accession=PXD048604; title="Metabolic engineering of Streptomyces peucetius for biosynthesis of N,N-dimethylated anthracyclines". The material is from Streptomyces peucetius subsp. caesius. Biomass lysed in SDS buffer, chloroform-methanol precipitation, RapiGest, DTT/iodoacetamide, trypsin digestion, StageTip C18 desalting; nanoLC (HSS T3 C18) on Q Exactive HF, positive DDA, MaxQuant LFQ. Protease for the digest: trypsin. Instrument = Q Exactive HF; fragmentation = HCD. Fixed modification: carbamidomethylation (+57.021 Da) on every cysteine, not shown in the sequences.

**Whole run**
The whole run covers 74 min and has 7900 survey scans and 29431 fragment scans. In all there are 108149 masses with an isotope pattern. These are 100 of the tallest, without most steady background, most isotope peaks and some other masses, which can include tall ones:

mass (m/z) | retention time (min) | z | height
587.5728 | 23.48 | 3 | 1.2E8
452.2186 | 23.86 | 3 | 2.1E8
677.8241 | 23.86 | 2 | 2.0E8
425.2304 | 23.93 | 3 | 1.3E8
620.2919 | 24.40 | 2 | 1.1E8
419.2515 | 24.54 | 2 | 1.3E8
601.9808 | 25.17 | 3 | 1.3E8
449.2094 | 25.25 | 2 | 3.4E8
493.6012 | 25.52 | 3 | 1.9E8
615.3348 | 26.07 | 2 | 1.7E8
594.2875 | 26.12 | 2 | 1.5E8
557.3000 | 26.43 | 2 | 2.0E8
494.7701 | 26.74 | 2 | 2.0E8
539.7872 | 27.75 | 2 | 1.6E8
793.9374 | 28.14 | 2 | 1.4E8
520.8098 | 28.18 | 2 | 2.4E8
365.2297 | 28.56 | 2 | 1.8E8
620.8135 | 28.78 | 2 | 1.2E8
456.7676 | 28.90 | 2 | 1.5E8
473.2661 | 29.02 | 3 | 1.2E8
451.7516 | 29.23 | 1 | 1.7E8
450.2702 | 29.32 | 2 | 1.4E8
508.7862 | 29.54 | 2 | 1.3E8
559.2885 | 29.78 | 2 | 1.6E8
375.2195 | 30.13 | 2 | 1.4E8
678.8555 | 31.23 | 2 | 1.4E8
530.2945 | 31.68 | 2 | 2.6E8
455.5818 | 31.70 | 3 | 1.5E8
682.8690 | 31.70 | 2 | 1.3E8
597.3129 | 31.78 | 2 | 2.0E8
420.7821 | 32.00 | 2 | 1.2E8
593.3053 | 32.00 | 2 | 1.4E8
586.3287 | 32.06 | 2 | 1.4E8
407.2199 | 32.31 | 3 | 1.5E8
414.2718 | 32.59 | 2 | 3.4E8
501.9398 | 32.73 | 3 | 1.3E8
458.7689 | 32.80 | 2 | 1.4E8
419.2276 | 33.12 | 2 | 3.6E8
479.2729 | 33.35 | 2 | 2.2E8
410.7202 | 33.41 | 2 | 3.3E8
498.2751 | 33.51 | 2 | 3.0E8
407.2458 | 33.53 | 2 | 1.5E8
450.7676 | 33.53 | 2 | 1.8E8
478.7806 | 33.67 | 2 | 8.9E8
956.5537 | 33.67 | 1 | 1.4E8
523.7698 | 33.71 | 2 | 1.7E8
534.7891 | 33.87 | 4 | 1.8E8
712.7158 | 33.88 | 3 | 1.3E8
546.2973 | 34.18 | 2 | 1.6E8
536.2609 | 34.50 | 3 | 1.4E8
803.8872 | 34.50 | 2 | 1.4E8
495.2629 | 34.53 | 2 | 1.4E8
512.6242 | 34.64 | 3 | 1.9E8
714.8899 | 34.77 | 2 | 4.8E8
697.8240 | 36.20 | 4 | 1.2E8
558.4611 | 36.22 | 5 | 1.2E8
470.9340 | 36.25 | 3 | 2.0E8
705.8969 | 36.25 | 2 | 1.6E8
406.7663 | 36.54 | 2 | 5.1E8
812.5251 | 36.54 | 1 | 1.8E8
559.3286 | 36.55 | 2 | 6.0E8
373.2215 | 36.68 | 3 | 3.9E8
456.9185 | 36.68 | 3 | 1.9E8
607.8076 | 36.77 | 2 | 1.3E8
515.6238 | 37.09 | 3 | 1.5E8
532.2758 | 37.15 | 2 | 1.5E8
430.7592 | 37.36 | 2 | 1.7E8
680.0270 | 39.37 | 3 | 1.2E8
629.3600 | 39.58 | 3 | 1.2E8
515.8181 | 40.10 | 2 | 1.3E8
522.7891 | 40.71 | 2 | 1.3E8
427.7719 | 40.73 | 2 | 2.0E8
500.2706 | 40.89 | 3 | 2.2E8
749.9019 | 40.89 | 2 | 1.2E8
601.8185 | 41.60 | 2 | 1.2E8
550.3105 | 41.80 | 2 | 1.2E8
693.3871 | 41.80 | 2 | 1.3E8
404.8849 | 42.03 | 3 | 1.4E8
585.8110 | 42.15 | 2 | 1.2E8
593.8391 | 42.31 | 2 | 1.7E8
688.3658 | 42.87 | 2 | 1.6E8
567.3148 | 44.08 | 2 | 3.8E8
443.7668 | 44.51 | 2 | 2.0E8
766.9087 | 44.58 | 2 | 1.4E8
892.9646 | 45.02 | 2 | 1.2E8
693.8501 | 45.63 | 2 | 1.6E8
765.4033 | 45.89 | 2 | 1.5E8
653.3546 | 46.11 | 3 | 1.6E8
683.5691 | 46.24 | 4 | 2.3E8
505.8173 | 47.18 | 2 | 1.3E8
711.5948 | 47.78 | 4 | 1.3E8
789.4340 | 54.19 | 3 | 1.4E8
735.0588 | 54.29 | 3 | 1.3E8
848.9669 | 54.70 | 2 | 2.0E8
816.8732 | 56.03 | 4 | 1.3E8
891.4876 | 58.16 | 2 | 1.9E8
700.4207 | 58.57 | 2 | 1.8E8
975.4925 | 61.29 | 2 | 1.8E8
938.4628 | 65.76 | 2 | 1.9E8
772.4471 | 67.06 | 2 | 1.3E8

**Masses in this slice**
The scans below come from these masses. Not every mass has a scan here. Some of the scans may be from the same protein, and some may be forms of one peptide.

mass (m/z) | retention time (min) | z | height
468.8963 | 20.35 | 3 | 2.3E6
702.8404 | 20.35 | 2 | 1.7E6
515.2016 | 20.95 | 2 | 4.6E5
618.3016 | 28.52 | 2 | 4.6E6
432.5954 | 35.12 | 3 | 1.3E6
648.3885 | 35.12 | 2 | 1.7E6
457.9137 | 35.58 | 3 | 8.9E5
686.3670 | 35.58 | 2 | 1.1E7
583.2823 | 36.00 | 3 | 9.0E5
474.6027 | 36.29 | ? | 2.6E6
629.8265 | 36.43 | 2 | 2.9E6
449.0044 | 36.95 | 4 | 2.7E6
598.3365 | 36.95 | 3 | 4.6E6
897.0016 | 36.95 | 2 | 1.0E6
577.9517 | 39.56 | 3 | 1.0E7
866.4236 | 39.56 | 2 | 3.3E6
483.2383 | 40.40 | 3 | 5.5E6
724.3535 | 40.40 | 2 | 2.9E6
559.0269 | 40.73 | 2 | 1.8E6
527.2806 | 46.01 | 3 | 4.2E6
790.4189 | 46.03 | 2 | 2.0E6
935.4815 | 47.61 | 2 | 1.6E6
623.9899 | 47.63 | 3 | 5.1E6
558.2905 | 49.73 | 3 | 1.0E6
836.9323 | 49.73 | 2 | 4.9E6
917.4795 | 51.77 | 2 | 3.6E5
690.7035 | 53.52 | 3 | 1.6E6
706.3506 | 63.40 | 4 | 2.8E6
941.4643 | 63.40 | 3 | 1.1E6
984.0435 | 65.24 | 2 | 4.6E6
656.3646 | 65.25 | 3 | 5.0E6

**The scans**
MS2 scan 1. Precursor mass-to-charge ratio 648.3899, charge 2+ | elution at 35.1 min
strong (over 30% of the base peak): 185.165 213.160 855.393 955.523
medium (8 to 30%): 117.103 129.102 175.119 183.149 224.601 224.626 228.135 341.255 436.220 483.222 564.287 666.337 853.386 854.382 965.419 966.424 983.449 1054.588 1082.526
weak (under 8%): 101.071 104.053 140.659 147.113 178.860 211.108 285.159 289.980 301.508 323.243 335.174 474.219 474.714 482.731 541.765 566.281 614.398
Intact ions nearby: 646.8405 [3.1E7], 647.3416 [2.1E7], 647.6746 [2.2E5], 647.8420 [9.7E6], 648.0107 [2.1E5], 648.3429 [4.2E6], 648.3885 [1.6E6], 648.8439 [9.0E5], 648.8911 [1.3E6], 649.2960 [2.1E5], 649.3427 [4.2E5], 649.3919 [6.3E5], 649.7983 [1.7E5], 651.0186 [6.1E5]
Peptide call: KIVPEDAGVIVR (prob. 90%)
Annotated peaks: y1 175.119; b3-H2O 323.243; b3 341.255; y6 614.398; y9 955.523; y10 1054.588

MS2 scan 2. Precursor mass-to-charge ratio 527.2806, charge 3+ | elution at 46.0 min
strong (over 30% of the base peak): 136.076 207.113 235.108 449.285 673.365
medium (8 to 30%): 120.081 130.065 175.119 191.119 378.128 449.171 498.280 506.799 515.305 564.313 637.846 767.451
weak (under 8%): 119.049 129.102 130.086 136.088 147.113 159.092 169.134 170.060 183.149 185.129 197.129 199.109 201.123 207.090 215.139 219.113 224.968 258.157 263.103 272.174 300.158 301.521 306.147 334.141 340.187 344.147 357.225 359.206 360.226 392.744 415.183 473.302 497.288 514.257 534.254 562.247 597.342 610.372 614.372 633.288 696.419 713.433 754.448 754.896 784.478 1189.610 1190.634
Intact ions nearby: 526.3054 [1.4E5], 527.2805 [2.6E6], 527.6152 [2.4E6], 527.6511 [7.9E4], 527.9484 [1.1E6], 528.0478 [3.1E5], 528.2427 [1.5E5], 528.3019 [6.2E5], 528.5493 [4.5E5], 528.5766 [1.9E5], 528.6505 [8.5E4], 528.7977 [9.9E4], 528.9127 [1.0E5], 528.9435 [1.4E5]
Peptide call: AYAFDDIAVVPSRR (prob. 99%)
Annotated peaks: immonium F 120.081; immonium Y 136.076; internal VP-CO 169.134; y1 175.119; internal IA 185.129; internal AF-CO 191.119; internal VP 197.129; a2 207.113; internal AF 219.113; b2 235.108; y4++ 258.157; internal FD 263.103; internal DIA 300.158; b3 306.147; internal AFD 334.141; internal DDI 344.147; y6++ 357.225; internal FDD 378.128; y7++ 392.744; internal DDIA 415.183; y8++ 449.285; y4-NH3 498.280; y9++ 506.799; y4 515.305; y10++ 564.313; y5-NH3 597.342; y5 614.372; y11++ 637.846; y12++ 673.365; y6-NH3 696.419; y13++ 754.896; y7-NH3 767.451; y7 784.478

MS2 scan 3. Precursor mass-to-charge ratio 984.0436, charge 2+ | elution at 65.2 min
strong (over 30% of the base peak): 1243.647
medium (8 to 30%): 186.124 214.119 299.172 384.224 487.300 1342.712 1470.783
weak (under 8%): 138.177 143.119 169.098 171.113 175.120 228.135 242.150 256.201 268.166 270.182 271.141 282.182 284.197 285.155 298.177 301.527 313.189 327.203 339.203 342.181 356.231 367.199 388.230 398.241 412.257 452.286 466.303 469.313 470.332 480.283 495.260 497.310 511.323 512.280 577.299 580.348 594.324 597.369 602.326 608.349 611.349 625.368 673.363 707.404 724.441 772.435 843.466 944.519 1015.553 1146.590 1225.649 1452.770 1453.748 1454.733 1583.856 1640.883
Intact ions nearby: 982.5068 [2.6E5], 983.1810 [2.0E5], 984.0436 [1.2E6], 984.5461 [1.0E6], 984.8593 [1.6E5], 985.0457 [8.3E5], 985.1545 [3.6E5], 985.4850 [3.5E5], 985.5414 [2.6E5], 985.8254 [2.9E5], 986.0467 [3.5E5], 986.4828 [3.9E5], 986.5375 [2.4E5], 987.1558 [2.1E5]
Peptide call: NVLGIQVPMATAVADVAAAR (prob. 99%)
Annotated peaks: internal LG-CO 143.119; internal LG 171.113; y1 175.120; a2 186.124; b2 214.119; internal QV 228.135; internal IQ 242.150; internal VLG 270.182; internal LGI 284.197; internal GIQ 299.172; internal VAAA 313.189; b3 327.203; a4 356.231; b4-NH3 367.199; b4 384.224; y4 388.230; internal GIQV 398.241; internal LGIQ 412.257; a5 469.313; b5-NH3 480.283; y5 487.300; b5 497.310; a6 597.369; y6 602.326; b6 625.368; y7 673.363; b7-NH3 707.404; b7 724.441; y8 772.435; y9 843.466; y10 944.519; y11 1015.553; y12 1146.590; y13-H2O 1225.649; y13 1243.647; y14 1342.712; y15-H2O 1452.770; y15-NH3 1453.748; y15 1470.783; y16 1583.856; y17 1640.883

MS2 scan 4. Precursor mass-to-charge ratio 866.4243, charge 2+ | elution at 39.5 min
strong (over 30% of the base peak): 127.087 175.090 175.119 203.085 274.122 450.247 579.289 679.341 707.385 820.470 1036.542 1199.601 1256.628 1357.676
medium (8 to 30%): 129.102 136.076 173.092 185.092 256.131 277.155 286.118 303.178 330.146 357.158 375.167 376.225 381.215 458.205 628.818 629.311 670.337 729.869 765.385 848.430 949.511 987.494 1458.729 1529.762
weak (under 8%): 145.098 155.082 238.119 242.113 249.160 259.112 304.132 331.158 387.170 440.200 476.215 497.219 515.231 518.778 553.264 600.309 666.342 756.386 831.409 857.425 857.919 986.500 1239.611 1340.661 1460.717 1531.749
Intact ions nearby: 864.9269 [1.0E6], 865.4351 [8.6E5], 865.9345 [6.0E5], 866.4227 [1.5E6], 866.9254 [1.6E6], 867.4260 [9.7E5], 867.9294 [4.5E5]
Peptide call: AMATTGYSELKEFQR (prob. 99%)
Annotated peaks: immonium Y 136.076; internal AT-CO 145.098; internal AT-H2O 155.082; internal AT 173.092; a2 175.090; y1 175.119; b2 203.085; b3 274.122; y2 303.178; internal MAT 304.132; b4-H2O 357.158; b4 375.167; y3 450.247; b5-H2O 458.205; b5 476.215; b6-H2O 515.231; y8++ 518.778; y4 579.289; y9++ 600.309; y10++ 628.818; y11-H2O++ 670.337; y11++ 679.341; y5 707.385; y12++ 729.869; y13-H2O++ 756.386; y13++ 765.385; y6 820.470; precursor-H2O++ 857.425; precursor-H2O++ M+1 857.919; y7 949.511; y8 1036.542; y9 1199.601; y10-NH3 1239.611; y10 1256.628; y11-NH3 1340.661; y11 1357.676; y12 1458.729; y13 1529.762

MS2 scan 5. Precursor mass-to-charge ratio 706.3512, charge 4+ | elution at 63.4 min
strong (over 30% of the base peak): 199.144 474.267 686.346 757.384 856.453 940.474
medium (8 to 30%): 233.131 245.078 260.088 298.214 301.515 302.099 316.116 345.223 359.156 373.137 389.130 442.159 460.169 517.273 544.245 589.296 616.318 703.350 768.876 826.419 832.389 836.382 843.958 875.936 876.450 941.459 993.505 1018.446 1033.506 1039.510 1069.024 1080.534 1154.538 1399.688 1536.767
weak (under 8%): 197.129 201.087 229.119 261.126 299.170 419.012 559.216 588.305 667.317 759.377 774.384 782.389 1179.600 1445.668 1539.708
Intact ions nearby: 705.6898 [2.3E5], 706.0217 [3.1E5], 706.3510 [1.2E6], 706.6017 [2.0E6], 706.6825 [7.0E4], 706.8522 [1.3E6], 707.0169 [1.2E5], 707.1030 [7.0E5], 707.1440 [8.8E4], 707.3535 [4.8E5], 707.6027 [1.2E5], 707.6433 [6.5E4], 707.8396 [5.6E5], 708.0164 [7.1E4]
Peptide call: VVVSGDEAWETIHGYVSHVAPDLADR (prob. 99%)
Annotated peaks: b2 199.144; internal EA 201.087; internal DL 229.119; internal DE 245.078; internal SGD 260.088; b3 298.214; internal GDE 302.099; internal DEA 316.116; internal VSGD 359.156; internal GDEA 373.137; internal SGDE 389.130; y4 474.267; y5 589.296; b7 686.346; b13-H2O++ 703.350; b8 757.384; y14++ 768.876; y8 856.453; y16++ 875.936; y17++ 940.474; precursor+++ 941.459; y9 993.505; b19++ 1033.506; b20++ 1069.024; y10 1080.534; y11 1179.600; y13 1399.688; y14 1536.767

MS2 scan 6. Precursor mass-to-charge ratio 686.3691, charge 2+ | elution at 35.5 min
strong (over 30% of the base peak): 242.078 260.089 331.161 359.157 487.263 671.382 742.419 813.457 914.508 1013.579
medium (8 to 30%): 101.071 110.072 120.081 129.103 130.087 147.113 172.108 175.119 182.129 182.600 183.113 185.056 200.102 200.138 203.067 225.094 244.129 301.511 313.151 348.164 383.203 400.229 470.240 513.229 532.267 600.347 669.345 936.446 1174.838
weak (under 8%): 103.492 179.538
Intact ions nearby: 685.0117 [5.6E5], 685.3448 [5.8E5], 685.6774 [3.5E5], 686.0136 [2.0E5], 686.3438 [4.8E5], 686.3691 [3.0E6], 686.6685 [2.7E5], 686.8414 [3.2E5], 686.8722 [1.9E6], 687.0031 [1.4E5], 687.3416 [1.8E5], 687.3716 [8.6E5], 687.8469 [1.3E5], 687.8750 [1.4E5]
Peptide call: DSGVVTAAALSPQR (prob. 99%)
Annotated peaks: immonium Q 101.071; y1 175.119; b2-H2O 185.056; b2 203.067; b3-H2O 242.078; internal SGV 244.129; b3 260.089; internal SPQ 313.151; a4 331.161; b4 359.157; y3-NH3 383.203; y3 400.229; y4-NH3 470.240; y4 487.263; y5 600.347; y6 671.382; y7 742.419; y8 813.457; y9 914.508; y10 1013.579

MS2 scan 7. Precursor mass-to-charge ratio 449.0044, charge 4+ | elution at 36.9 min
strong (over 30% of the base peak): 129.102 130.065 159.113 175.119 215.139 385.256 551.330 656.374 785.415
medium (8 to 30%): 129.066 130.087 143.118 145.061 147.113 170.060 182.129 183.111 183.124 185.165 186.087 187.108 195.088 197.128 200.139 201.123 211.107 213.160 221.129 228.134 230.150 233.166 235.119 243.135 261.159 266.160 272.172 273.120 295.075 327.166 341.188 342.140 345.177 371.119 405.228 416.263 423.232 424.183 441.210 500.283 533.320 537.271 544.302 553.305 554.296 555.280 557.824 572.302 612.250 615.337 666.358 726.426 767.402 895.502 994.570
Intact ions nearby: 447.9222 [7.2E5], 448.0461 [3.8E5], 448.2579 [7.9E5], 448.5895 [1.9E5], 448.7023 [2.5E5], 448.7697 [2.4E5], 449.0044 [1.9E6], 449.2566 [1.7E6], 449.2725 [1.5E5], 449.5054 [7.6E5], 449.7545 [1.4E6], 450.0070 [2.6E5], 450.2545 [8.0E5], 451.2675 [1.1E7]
Peptide call: SGQSVLVQVTKDPIGHK (prob. 99%)
Annotated peaks: y1-H2O 129.102; y1-NH3 130.087; b2 145.061; y1 147.113; y2-H2O 266.160; b3 273.120; internal TKD-H2O 327.166; b4-H2O 342.140; internal TKD 345.177; internal PIGH 405.228; b5-H2O 441.210; y5 551.330; y10-NH3++ 553.305; b6-H2O 554.296; b6-NH3 555.280; b6 572.302; y6 666.358; y8 895.502; y9 994.570

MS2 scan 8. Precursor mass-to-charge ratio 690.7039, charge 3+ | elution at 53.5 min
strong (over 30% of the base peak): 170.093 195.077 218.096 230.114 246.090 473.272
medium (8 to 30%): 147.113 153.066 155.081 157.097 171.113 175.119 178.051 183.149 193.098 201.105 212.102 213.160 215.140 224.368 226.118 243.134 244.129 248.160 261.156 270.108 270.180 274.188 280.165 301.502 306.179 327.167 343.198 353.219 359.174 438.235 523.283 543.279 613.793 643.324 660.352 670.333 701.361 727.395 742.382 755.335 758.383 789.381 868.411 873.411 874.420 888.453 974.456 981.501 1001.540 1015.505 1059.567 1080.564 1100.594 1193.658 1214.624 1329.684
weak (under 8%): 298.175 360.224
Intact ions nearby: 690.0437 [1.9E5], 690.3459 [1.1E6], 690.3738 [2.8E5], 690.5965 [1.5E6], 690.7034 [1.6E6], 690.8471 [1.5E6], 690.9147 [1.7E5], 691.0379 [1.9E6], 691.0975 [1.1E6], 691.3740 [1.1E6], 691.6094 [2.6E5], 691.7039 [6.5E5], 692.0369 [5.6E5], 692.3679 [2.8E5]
Peptide call: TQIGVLEDNVLVEHYVNK (prob. 99%)
Annotated peaks: y1 147.113; b2-H2O 212.102; b2 230.114; y2-NH3 244.129; y2 261.156; internal IGV 270.180; b3 343.198; y3 360.224; y4 523.283; y5-NH3 643.324; y5 660.352; y6 789.381; y7 888.453; y8 1001.540; y9 1100.594; y11 1329.684

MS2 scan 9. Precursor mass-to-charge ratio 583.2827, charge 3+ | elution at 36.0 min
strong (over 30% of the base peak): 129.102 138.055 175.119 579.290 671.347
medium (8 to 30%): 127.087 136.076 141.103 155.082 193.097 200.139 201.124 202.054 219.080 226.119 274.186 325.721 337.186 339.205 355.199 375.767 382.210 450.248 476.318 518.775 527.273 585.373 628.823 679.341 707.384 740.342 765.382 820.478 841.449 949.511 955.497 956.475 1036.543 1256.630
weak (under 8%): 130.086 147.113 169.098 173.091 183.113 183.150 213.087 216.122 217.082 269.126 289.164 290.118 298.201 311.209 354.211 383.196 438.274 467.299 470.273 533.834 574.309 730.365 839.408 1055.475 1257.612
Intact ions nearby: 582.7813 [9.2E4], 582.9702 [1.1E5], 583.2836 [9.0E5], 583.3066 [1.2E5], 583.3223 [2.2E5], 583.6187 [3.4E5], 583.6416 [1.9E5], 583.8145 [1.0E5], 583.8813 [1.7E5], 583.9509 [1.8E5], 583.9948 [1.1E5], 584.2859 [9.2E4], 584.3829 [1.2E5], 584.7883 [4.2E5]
Relative to scan 4, this peptide measures about 15.99 Da heavier. Recurring here: that scan's y5, y7, y8, y8++, y10, y10++, y11++ and y13++. Shifted by that mass: that scan's b2 to 219.080, b3 to 290.118.
Peptide call: AM(+15.99)ATTGYSELKEFQR (prob. 99%)
Annotated peaks: immonium Y 136.076; b2-CH4SO 155.082; y1 175.119; b2 219.080; b3-CH4SO 226.119; b3 290.118; y3 450.248; y8++ 518.775; y4 579.290; y10++ 628.823; y11++ 679.341; y5 707.384; y13++ 765.382; y7 949.511; y8 1036.543; y10 1256.630

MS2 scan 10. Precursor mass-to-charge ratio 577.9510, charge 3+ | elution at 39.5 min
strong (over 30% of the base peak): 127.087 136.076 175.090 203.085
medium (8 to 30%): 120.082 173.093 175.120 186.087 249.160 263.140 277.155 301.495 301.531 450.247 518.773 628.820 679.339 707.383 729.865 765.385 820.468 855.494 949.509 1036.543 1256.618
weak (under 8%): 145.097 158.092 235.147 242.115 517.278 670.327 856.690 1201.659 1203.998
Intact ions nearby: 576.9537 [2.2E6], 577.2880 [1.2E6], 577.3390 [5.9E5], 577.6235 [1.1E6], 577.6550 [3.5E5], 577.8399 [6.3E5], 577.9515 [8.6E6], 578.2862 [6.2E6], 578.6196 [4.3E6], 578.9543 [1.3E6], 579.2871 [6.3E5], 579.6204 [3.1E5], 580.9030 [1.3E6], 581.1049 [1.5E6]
Same neutral mass as scan 4, at another charge and at about the same time. Recurring here: that scan's y7, y8, y8++, y10, y10++, y11++, y12++ and y13++.
Peptide call: AMATTGYSELKEFQR (prob. 99%)
Annotated peaks: immonium F 120.082; immonium Y 136.076; internal AT-CO 145.097; y1-NH3 158.092; internal AT 173.093; a2 175.090; y1 175.120; b2 203.085; y3 450.247; y8++ 518.773; y10++ 628.820; y11-H2O++ 670.327; y11++ 679.339; y5 707.383; y12++ 729.865; y13++ 765.385; y6 820.468; y7 949.509; y8 1036.543; y10 1256.618

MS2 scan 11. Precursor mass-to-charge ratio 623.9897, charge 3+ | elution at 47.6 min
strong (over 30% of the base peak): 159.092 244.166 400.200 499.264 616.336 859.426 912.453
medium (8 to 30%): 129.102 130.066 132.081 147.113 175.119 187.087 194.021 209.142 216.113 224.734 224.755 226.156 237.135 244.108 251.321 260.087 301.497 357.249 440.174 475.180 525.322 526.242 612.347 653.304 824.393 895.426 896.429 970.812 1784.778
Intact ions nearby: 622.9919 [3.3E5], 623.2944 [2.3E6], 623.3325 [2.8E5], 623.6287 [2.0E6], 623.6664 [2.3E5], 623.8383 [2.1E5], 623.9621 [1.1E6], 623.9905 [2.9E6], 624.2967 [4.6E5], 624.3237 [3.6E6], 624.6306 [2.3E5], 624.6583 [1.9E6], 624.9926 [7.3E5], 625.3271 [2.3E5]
Peptide call: YVHVIADGGVGWSGDLPK (prob. 99%)
Annotated peaks: y1-H2O 129.102; y1 147.113; immonium W 159.092; internal VH-CO 209.142; internal GW-CO 216.113; y2-H2O 226.156; internal VH 237.135; internal GW 244.108; y2 244.166; internal SGD 260.087; y3 357.249; b3 400.200; b4 499.264; b5 612.347; y6 616.336; y8 859.426; b9 912.453

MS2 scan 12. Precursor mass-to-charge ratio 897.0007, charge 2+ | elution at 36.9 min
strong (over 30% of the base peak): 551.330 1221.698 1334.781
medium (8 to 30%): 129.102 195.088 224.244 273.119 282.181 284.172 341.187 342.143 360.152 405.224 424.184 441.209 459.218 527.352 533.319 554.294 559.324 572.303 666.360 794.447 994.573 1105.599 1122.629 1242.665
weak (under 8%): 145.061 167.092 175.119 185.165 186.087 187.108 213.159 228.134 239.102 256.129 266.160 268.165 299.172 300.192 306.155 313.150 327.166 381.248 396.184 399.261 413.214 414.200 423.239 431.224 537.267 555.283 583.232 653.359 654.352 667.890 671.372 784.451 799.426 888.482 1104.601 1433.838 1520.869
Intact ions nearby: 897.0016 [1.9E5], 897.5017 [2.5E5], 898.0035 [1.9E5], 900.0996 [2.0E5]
Same neutral mass as scan 7, in a different charge state and at about the same time. Recurring here: scan 7's b2, b3, b6, y5, y6 and y9.
Peptide call: SGQSVLVQVTKDPIGHK (prob. 99%)
Annotated peaks: y1-H2O 129.102; b2 145.061; internal GH-CO 167.092; internal VL-CO 185.165; internal GQ 186.087; internal SV 187.108; internal GH 195.088; internal VL 213.159; internal VQ 228.134; y2-H2O 266.160; internal PIG 268.165; b3 273.119; internal SVL-H2O 282.181; y2 284.172; internal SVL 300.192; y3 341.187; b4-H2O 342.143; b4 360.152; internal SVLV 399.261; internal PIGH 405.224; a5 431.224; b5-H2O 441.209; b5 459.218; y5 551.330; b6-H2O 554.294; b6-NH3 555.283; b6 572.303; b7-H2O 653.359; b7-NH3 654.352; y6 666.360; y12++ 667.890; b7 671.372; y7 794.447; b8 799.426; precursor-NH3++ 888.482; y9 994.573; y10-H2O 1104.601; y10-NH3 1105.599; y10 1122.629; y11 1221.698; b12 1242.665; y12 1334.781; y13 1433.838; y14 1520.869

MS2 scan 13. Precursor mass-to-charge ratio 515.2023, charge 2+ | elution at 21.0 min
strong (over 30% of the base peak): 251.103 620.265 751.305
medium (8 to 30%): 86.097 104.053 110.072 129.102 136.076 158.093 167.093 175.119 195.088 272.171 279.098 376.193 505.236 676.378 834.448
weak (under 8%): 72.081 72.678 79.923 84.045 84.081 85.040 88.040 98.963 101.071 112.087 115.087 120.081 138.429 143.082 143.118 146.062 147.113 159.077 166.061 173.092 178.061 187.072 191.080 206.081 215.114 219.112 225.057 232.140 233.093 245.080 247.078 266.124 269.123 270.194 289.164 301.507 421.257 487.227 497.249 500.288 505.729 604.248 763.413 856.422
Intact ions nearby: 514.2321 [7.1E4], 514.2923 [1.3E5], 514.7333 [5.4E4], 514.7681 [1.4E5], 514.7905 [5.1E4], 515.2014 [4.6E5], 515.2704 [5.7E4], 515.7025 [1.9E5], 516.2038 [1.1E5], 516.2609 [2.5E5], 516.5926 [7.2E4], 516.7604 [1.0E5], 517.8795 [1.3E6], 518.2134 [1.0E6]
Peptide call: DYMDESGGR (prob. 99%)
Annotated peaks: immonium E-H2O 84.045; a1 88.040; immonium M 104.053; immonium R-NH3 112.087; immonium Y 136.076; y1-NH3 158.093; y1 175.119; y2-NH3 215.114; y2 232.140; a2 251.103; b2 279.098; y3 289.164; y4 376.193; y5-H2O 487.227; y5 505.236; y6 620.265; y7 751.305

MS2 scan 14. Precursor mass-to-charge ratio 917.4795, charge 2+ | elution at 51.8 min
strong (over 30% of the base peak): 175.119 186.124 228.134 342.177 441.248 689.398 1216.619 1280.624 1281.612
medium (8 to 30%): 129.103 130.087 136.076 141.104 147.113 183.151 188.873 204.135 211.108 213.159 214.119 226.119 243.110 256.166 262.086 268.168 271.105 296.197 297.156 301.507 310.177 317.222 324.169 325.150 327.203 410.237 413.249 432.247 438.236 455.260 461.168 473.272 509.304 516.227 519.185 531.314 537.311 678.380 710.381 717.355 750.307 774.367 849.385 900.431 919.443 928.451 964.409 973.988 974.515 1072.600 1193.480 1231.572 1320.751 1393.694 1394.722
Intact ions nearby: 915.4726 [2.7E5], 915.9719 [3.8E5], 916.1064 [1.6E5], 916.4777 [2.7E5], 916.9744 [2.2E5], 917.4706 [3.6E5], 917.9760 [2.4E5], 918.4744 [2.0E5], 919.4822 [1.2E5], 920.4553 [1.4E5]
Peptide call: VQNVLPSM(+15.99)EAAFVDIGK (prob. 99%)
Annotated peaks: y1-H2O 129.103; y1-NH3 130.087; y1 147.113; y2-H2O 186.124; y2 204.135; b2-NH3 211.108; b2 228.134; y3 317.222; b3-H2O 324.169; b3-NH3 325.150; internal NVL 327.203; b3 342.177; a4 413.249; y4 432.247; b4 441.248; internal QNVL 455.260; internal PSM(+15.99)E 461.168; y5 531.314; b5-NH3 537.311; y6 678.380; y12-CH4SO 1216.619; y12 1280.624; y13 1393.694

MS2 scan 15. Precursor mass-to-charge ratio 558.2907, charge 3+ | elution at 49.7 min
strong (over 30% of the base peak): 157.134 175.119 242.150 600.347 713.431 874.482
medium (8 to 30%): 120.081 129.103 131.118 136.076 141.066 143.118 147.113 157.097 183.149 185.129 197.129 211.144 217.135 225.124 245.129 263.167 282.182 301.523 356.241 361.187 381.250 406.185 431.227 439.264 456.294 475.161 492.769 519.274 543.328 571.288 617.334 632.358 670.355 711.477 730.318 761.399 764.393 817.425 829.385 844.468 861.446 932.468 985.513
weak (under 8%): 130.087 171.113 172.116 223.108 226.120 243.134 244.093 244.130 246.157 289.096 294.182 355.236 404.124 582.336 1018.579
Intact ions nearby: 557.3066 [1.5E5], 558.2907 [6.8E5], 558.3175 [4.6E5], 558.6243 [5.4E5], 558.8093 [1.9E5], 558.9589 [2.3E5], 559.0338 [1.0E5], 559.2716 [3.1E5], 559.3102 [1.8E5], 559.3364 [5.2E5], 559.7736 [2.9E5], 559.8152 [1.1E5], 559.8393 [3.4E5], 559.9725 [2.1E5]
Peptide call: AIACGADAVMIGSPLAR (prob. 99%)
Annotated peaks: a2 157.134; y1 175.119; b2 185.129; internal GAD 244.093; y2 246.157; internal PLA 282.182; internal ACG 289.096; internal CGAD 404.124; y4-NH3 439.264; y4 456.294; y5 543.328; y6-H2O 582.336; y6 600.347; y7 713.431; b8 730.318; b9 829.385; y8 844.468

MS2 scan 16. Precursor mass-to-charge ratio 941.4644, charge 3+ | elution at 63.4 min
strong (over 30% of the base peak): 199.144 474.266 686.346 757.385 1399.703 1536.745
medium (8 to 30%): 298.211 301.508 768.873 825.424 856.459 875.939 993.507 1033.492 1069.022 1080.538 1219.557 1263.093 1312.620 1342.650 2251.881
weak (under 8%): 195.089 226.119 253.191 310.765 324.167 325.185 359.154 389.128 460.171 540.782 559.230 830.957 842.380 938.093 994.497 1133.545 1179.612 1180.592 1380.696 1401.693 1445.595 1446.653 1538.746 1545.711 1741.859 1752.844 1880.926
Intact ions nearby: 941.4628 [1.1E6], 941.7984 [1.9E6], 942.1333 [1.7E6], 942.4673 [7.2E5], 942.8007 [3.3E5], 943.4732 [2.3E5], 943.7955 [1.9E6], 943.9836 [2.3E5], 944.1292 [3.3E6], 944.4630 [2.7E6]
Same neutral mass as scan 5, at another charge and at about the same time. Shared peaks include scan 5's y8, y9, y10, y11, y13, y14, y14++ and y16++.
Peptide call: VVVSGDEAWETIHGYVSHVAPDLADR (prob. 99%)
Annotated peaks: internal HG 195.089; b2 199.144; b3 298.211; internal VSH 324.167; internal VSGD 359.154; internal SGDE 389.128; y4 474.266; y10++ 540.782; b7 686.346; b8 757.385; y14++ 768.873; y15++ 825.424; y8 856.459; y16++ 875.939; y9 993.507; b19++ 1033.492; b20++ 1069.022; y10 1080.538; y20++ 1133.545; y11 1179.612; y22++ 1219.557; y23++ 1263.093; y24++ 1312.620; y12 1342.650; y13 1399.703; y14 1536.745

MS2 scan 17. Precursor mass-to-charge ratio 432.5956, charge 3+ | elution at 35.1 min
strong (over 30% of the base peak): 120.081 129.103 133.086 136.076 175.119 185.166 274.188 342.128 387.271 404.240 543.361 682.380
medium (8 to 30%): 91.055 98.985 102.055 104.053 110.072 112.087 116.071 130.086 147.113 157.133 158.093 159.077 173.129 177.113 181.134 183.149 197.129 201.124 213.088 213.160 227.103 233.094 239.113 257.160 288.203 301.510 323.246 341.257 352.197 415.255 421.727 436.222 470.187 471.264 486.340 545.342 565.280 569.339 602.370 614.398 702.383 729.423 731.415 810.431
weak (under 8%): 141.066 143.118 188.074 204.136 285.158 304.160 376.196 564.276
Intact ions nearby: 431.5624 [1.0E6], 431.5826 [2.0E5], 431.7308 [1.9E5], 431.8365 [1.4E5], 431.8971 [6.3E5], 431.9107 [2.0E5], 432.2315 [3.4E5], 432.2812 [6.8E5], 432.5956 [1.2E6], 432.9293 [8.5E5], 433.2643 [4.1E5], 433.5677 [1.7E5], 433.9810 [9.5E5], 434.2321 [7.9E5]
The same neutral mass as scan 1, in a different charge state and at about the same time. Shared peaks include that scan's b3, y1 and y6.
Peptide call: KIVPEDAGVIVR (prob. 99%)
Annotated peaks: immonium E 102.055; immonium R-NH3 112.087; y1-NH3 158.093; y1 175.119; y2-NH3 257.160; y2 274.188; b3-H2O 323.246; b3 341.257; internal PED 342.128; y3 387.271; internal PEDAG 470.187; y4 486.340; y5 543.361; y6 614.398; b6 682.380; y7 729.423; b8 810.431

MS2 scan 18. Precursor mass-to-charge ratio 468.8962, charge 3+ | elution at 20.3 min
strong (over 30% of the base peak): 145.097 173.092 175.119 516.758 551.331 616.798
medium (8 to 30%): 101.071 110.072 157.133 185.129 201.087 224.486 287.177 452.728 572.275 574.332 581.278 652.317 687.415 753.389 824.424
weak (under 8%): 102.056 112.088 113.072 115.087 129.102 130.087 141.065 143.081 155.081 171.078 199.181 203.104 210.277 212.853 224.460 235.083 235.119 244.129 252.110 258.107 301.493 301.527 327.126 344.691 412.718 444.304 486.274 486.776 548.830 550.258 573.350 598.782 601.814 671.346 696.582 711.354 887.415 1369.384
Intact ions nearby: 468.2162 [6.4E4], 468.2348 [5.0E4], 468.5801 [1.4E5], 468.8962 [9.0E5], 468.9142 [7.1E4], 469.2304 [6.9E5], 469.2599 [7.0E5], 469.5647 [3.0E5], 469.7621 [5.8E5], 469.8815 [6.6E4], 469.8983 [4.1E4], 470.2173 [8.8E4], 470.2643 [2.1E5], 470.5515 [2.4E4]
Peptide call: TAAEGASEDELRR (prob. 99%)
Annotated peaks: immonium E 102.056; immonium R-NH3 112.088; internal AA-CO 115.087; internal AA 143.081; a2 145.097; b2-H2O 155.081; b2 173.092; y1 175.119; internal AE 201.087; b3 244.129; internal AEG 258.107; y4++ 287.177; y5++ 344.691; y3 444.304; y7++ 452.728; y9++ 516.758; y10-H2O++ 572.275; y4 573.350; y10++ 581.278; y11++ 616.798; y12++ 652.317; y5-NH3 671.346; y7-NH3 887.415

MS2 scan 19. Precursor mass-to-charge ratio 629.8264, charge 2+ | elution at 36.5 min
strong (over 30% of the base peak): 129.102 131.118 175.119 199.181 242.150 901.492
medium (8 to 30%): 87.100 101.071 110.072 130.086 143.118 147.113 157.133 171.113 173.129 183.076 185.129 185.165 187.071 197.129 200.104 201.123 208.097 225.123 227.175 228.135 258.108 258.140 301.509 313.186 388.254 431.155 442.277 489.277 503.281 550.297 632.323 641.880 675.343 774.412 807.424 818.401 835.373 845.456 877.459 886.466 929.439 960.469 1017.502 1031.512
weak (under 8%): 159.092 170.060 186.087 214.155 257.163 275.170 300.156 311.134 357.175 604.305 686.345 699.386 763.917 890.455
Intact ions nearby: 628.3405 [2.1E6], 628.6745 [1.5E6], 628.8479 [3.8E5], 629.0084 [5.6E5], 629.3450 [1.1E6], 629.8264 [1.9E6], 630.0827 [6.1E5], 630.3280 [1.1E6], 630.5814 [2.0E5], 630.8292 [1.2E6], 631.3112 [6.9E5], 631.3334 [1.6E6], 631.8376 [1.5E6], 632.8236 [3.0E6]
Peptide call: LQAQWEDIQK (prob. 99%)
Annotated peaks: immonium Q 101.071; y1-H2O 129.102; y1-NH3 130.086; y1 147.113; immonium W 159.092; a2 214.155; b2-NH3 225.123; b2 242.150; y2 275.170; b3 313.186; internal DIQ 357.175; y3 388.254; internal WED 431.155; y4 503.281; y5 632.323; y6 818.401; y7-NH3 929.439; y8 1017.502

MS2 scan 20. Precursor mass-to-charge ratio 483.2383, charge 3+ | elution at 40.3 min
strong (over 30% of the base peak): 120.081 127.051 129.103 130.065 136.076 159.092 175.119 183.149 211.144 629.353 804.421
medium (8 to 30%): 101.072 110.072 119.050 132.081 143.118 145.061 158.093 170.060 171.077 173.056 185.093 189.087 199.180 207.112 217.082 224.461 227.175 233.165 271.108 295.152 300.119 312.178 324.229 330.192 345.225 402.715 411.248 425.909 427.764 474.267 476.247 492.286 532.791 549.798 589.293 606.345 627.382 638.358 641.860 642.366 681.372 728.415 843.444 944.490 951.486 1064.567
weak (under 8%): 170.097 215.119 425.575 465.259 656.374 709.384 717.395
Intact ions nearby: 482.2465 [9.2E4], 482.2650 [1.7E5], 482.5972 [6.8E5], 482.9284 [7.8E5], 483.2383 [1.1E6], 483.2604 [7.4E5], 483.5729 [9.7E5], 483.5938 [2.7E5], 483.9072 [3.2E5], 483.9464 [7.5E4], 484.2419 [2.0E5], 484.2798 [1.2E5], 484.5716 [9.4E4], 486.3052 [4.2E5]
Peptide call: WTSETDVFAVHR (prob. 99%)
Annotated peaks: immonium H 110.072; immonium F 120.081; y1-NH3 158.093; immonium W 159.092; y1 175.119; y2-NH3 295.152; y2 312.178; y3 411.248; y4-NH3 465.259; y5 629.353; y6 728.415; y7 843.444; y8 944.490

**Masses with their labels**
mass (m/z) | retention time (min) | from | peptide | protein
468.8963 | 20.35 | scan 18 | TAAEGASEDELRR | Rne/Rng family ribonuclease (A0ABY6I5J3)
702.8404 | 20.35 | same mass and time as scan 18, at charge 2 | TAAEGASEDELRR | Rne/Rng family ribonuclease (A0ABY6I5J3)
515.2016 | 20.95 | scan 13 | DYMDESGGR | GuaB3 family IMP dehydrogenase-related protein (A0ABY6ID05)
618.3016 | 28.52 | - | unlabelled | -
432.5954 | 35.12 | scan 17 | KIVPEDAGVIVR | Rne/Rng family ribonuclease (A0ABY6I5J3)
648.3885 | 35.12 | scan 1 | KIVPEDAGVIVR | Rne/Rng family ribonuclease (A0ABY6I5J3)
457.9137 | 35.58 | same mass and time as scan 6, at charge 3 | DSGVVTAAALSPQR | GuaB3 family IMP dehydrogenase-related protein (A0ABY6ID05)
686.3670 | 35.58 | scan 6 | DSGVVTAAALSPQR | GuaB3 family IMP dehydrogenase-related protein (A0ABY6ID05)
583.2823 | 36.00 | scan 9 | AM(+15.99)ATTGYSELKEFQR | GuaB3 family IMP dehydrogenase-related protein (A0ABY6ID05)
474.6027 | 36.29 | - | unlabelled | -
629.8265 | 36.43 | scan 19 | LQAQWEDIQK | Rne/Rng family ribonuclease (A0ABY6I5J3)
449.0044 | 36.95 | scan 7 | SGQSVLVQVTKDPIGHK | Rne/Rng family ribonuclease (A0ABY6I5J3)
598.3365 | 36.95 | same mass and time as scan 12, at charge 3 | SGQSVLVQVTKDPIGHK | Rne/Rng family ribonuclease (A0ABY6I5J3)
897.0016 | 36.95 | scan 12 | SGQSVLVQVTKDPIGHK | Rne/Rng family ribonuclease (A0ABY6I5J3)
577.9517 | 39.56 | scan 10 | AMATTGYSELKEFQR | GuaB3 family IMP dehydrogenase-related protein (A0ABY6ID05)
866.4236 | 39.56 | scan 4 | AMATTGYSELKEFQR | GuaB3 family IMP dehydrogenase-related protein (A0ABY6ID05)
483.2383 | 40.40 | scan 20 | WTSETDVFAVHR | Rne/Rng family ribonuclease (A0ABY6I5J3)
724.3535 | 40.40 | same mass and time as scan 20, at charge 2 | WTSETDVFAVHR | Rne/Rng family ribonuclease (A0ABY6I5J3)
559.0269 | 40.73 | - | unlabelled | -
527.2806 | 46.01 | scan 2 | AYAFDDIAVVPSRR | GuaB3 family IMP dehydrogenase-related protein (A0ABY6ID05)
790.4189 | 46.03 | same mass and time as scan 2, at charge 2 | AYAFDDIAVVPSRR | GuaB3 family IMP dehydrogenase-related protein (A0ABY6ID05)
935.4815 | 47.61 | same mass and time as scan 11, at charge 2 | YVHVIADGGVGWSGDLPK | GuaB3 family IMP dehydrogenase-related protein (A0ABY6ID05)
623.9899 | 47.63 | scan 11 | YVHVIADGGVGWSGDLPK | GuaB3 family IMP dehydrogenase-related protein (A0ABY6ID05)
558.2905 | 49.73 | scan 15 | AIACGADAVMIGSPLAR | GuaB3 family IMP dehydrogenase-related protein (A0ABY6ID05)
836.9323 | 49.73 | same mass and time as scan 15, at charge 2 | AIACGADAVMIGSPLAR | GuaB3 family IMP dehydrogenase-related protein (A0ABY6ID05)
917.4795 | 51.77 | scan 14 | VQNVLPSM(+15.99)EAAFVDIGK | Rne/Rng family ribonuclease (A0ABY6I5J3)
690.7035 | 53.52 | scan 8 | TQIGVLEDNVLVEHYVNK | Rne/Rng family ribonuclease (A0ABY6I5J3)
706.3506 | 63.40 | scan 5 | VVVSGDEAWETIHGYVSHVAPDLADR | Rne/Rng family ribonuclease (A0ABY6I5J3)
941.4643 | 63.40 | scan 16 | VVVSGDEAWETIHGYVSHVAPDLADR | Rne/Rng family ribonuclease (A0ABY6I5J3)
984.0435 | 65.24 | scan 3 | NVLGIQVPMATAVADVAAAR | GuaB3 family IMP dehydrogenase-related protein (A0ABY6ID05)
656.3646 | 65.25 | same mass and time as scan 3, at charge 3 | NVLGIQVPMATAVADVAAAR | GuaB3 family IMP dehydrogenase-related protein (A0ABY6ID05)

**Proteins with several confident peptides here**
- Scans 1, 5, 7, 8, 12, 14, 16, 17, 18, 19 and 20: 8 peptides of Rne/Rng family ribonuclease (OGH68_11815, A0ABY6I5J3). These scans cover residues 678-695, 710-726, 757-773, 817-841, 846-855, 888-913 and 917-928 of its 1395 residues.
- Scans 2, 3, 4, 6, 9, 10, 11, 13 and 15: 7 peptides of GuaB3 family IMP dehydrogenase-related protein (OGH68_21810, A0ABY6ID05). These scans cover residues 15-28, 129-142, 226-245, 247-290 and 348-362 of its 374 residues.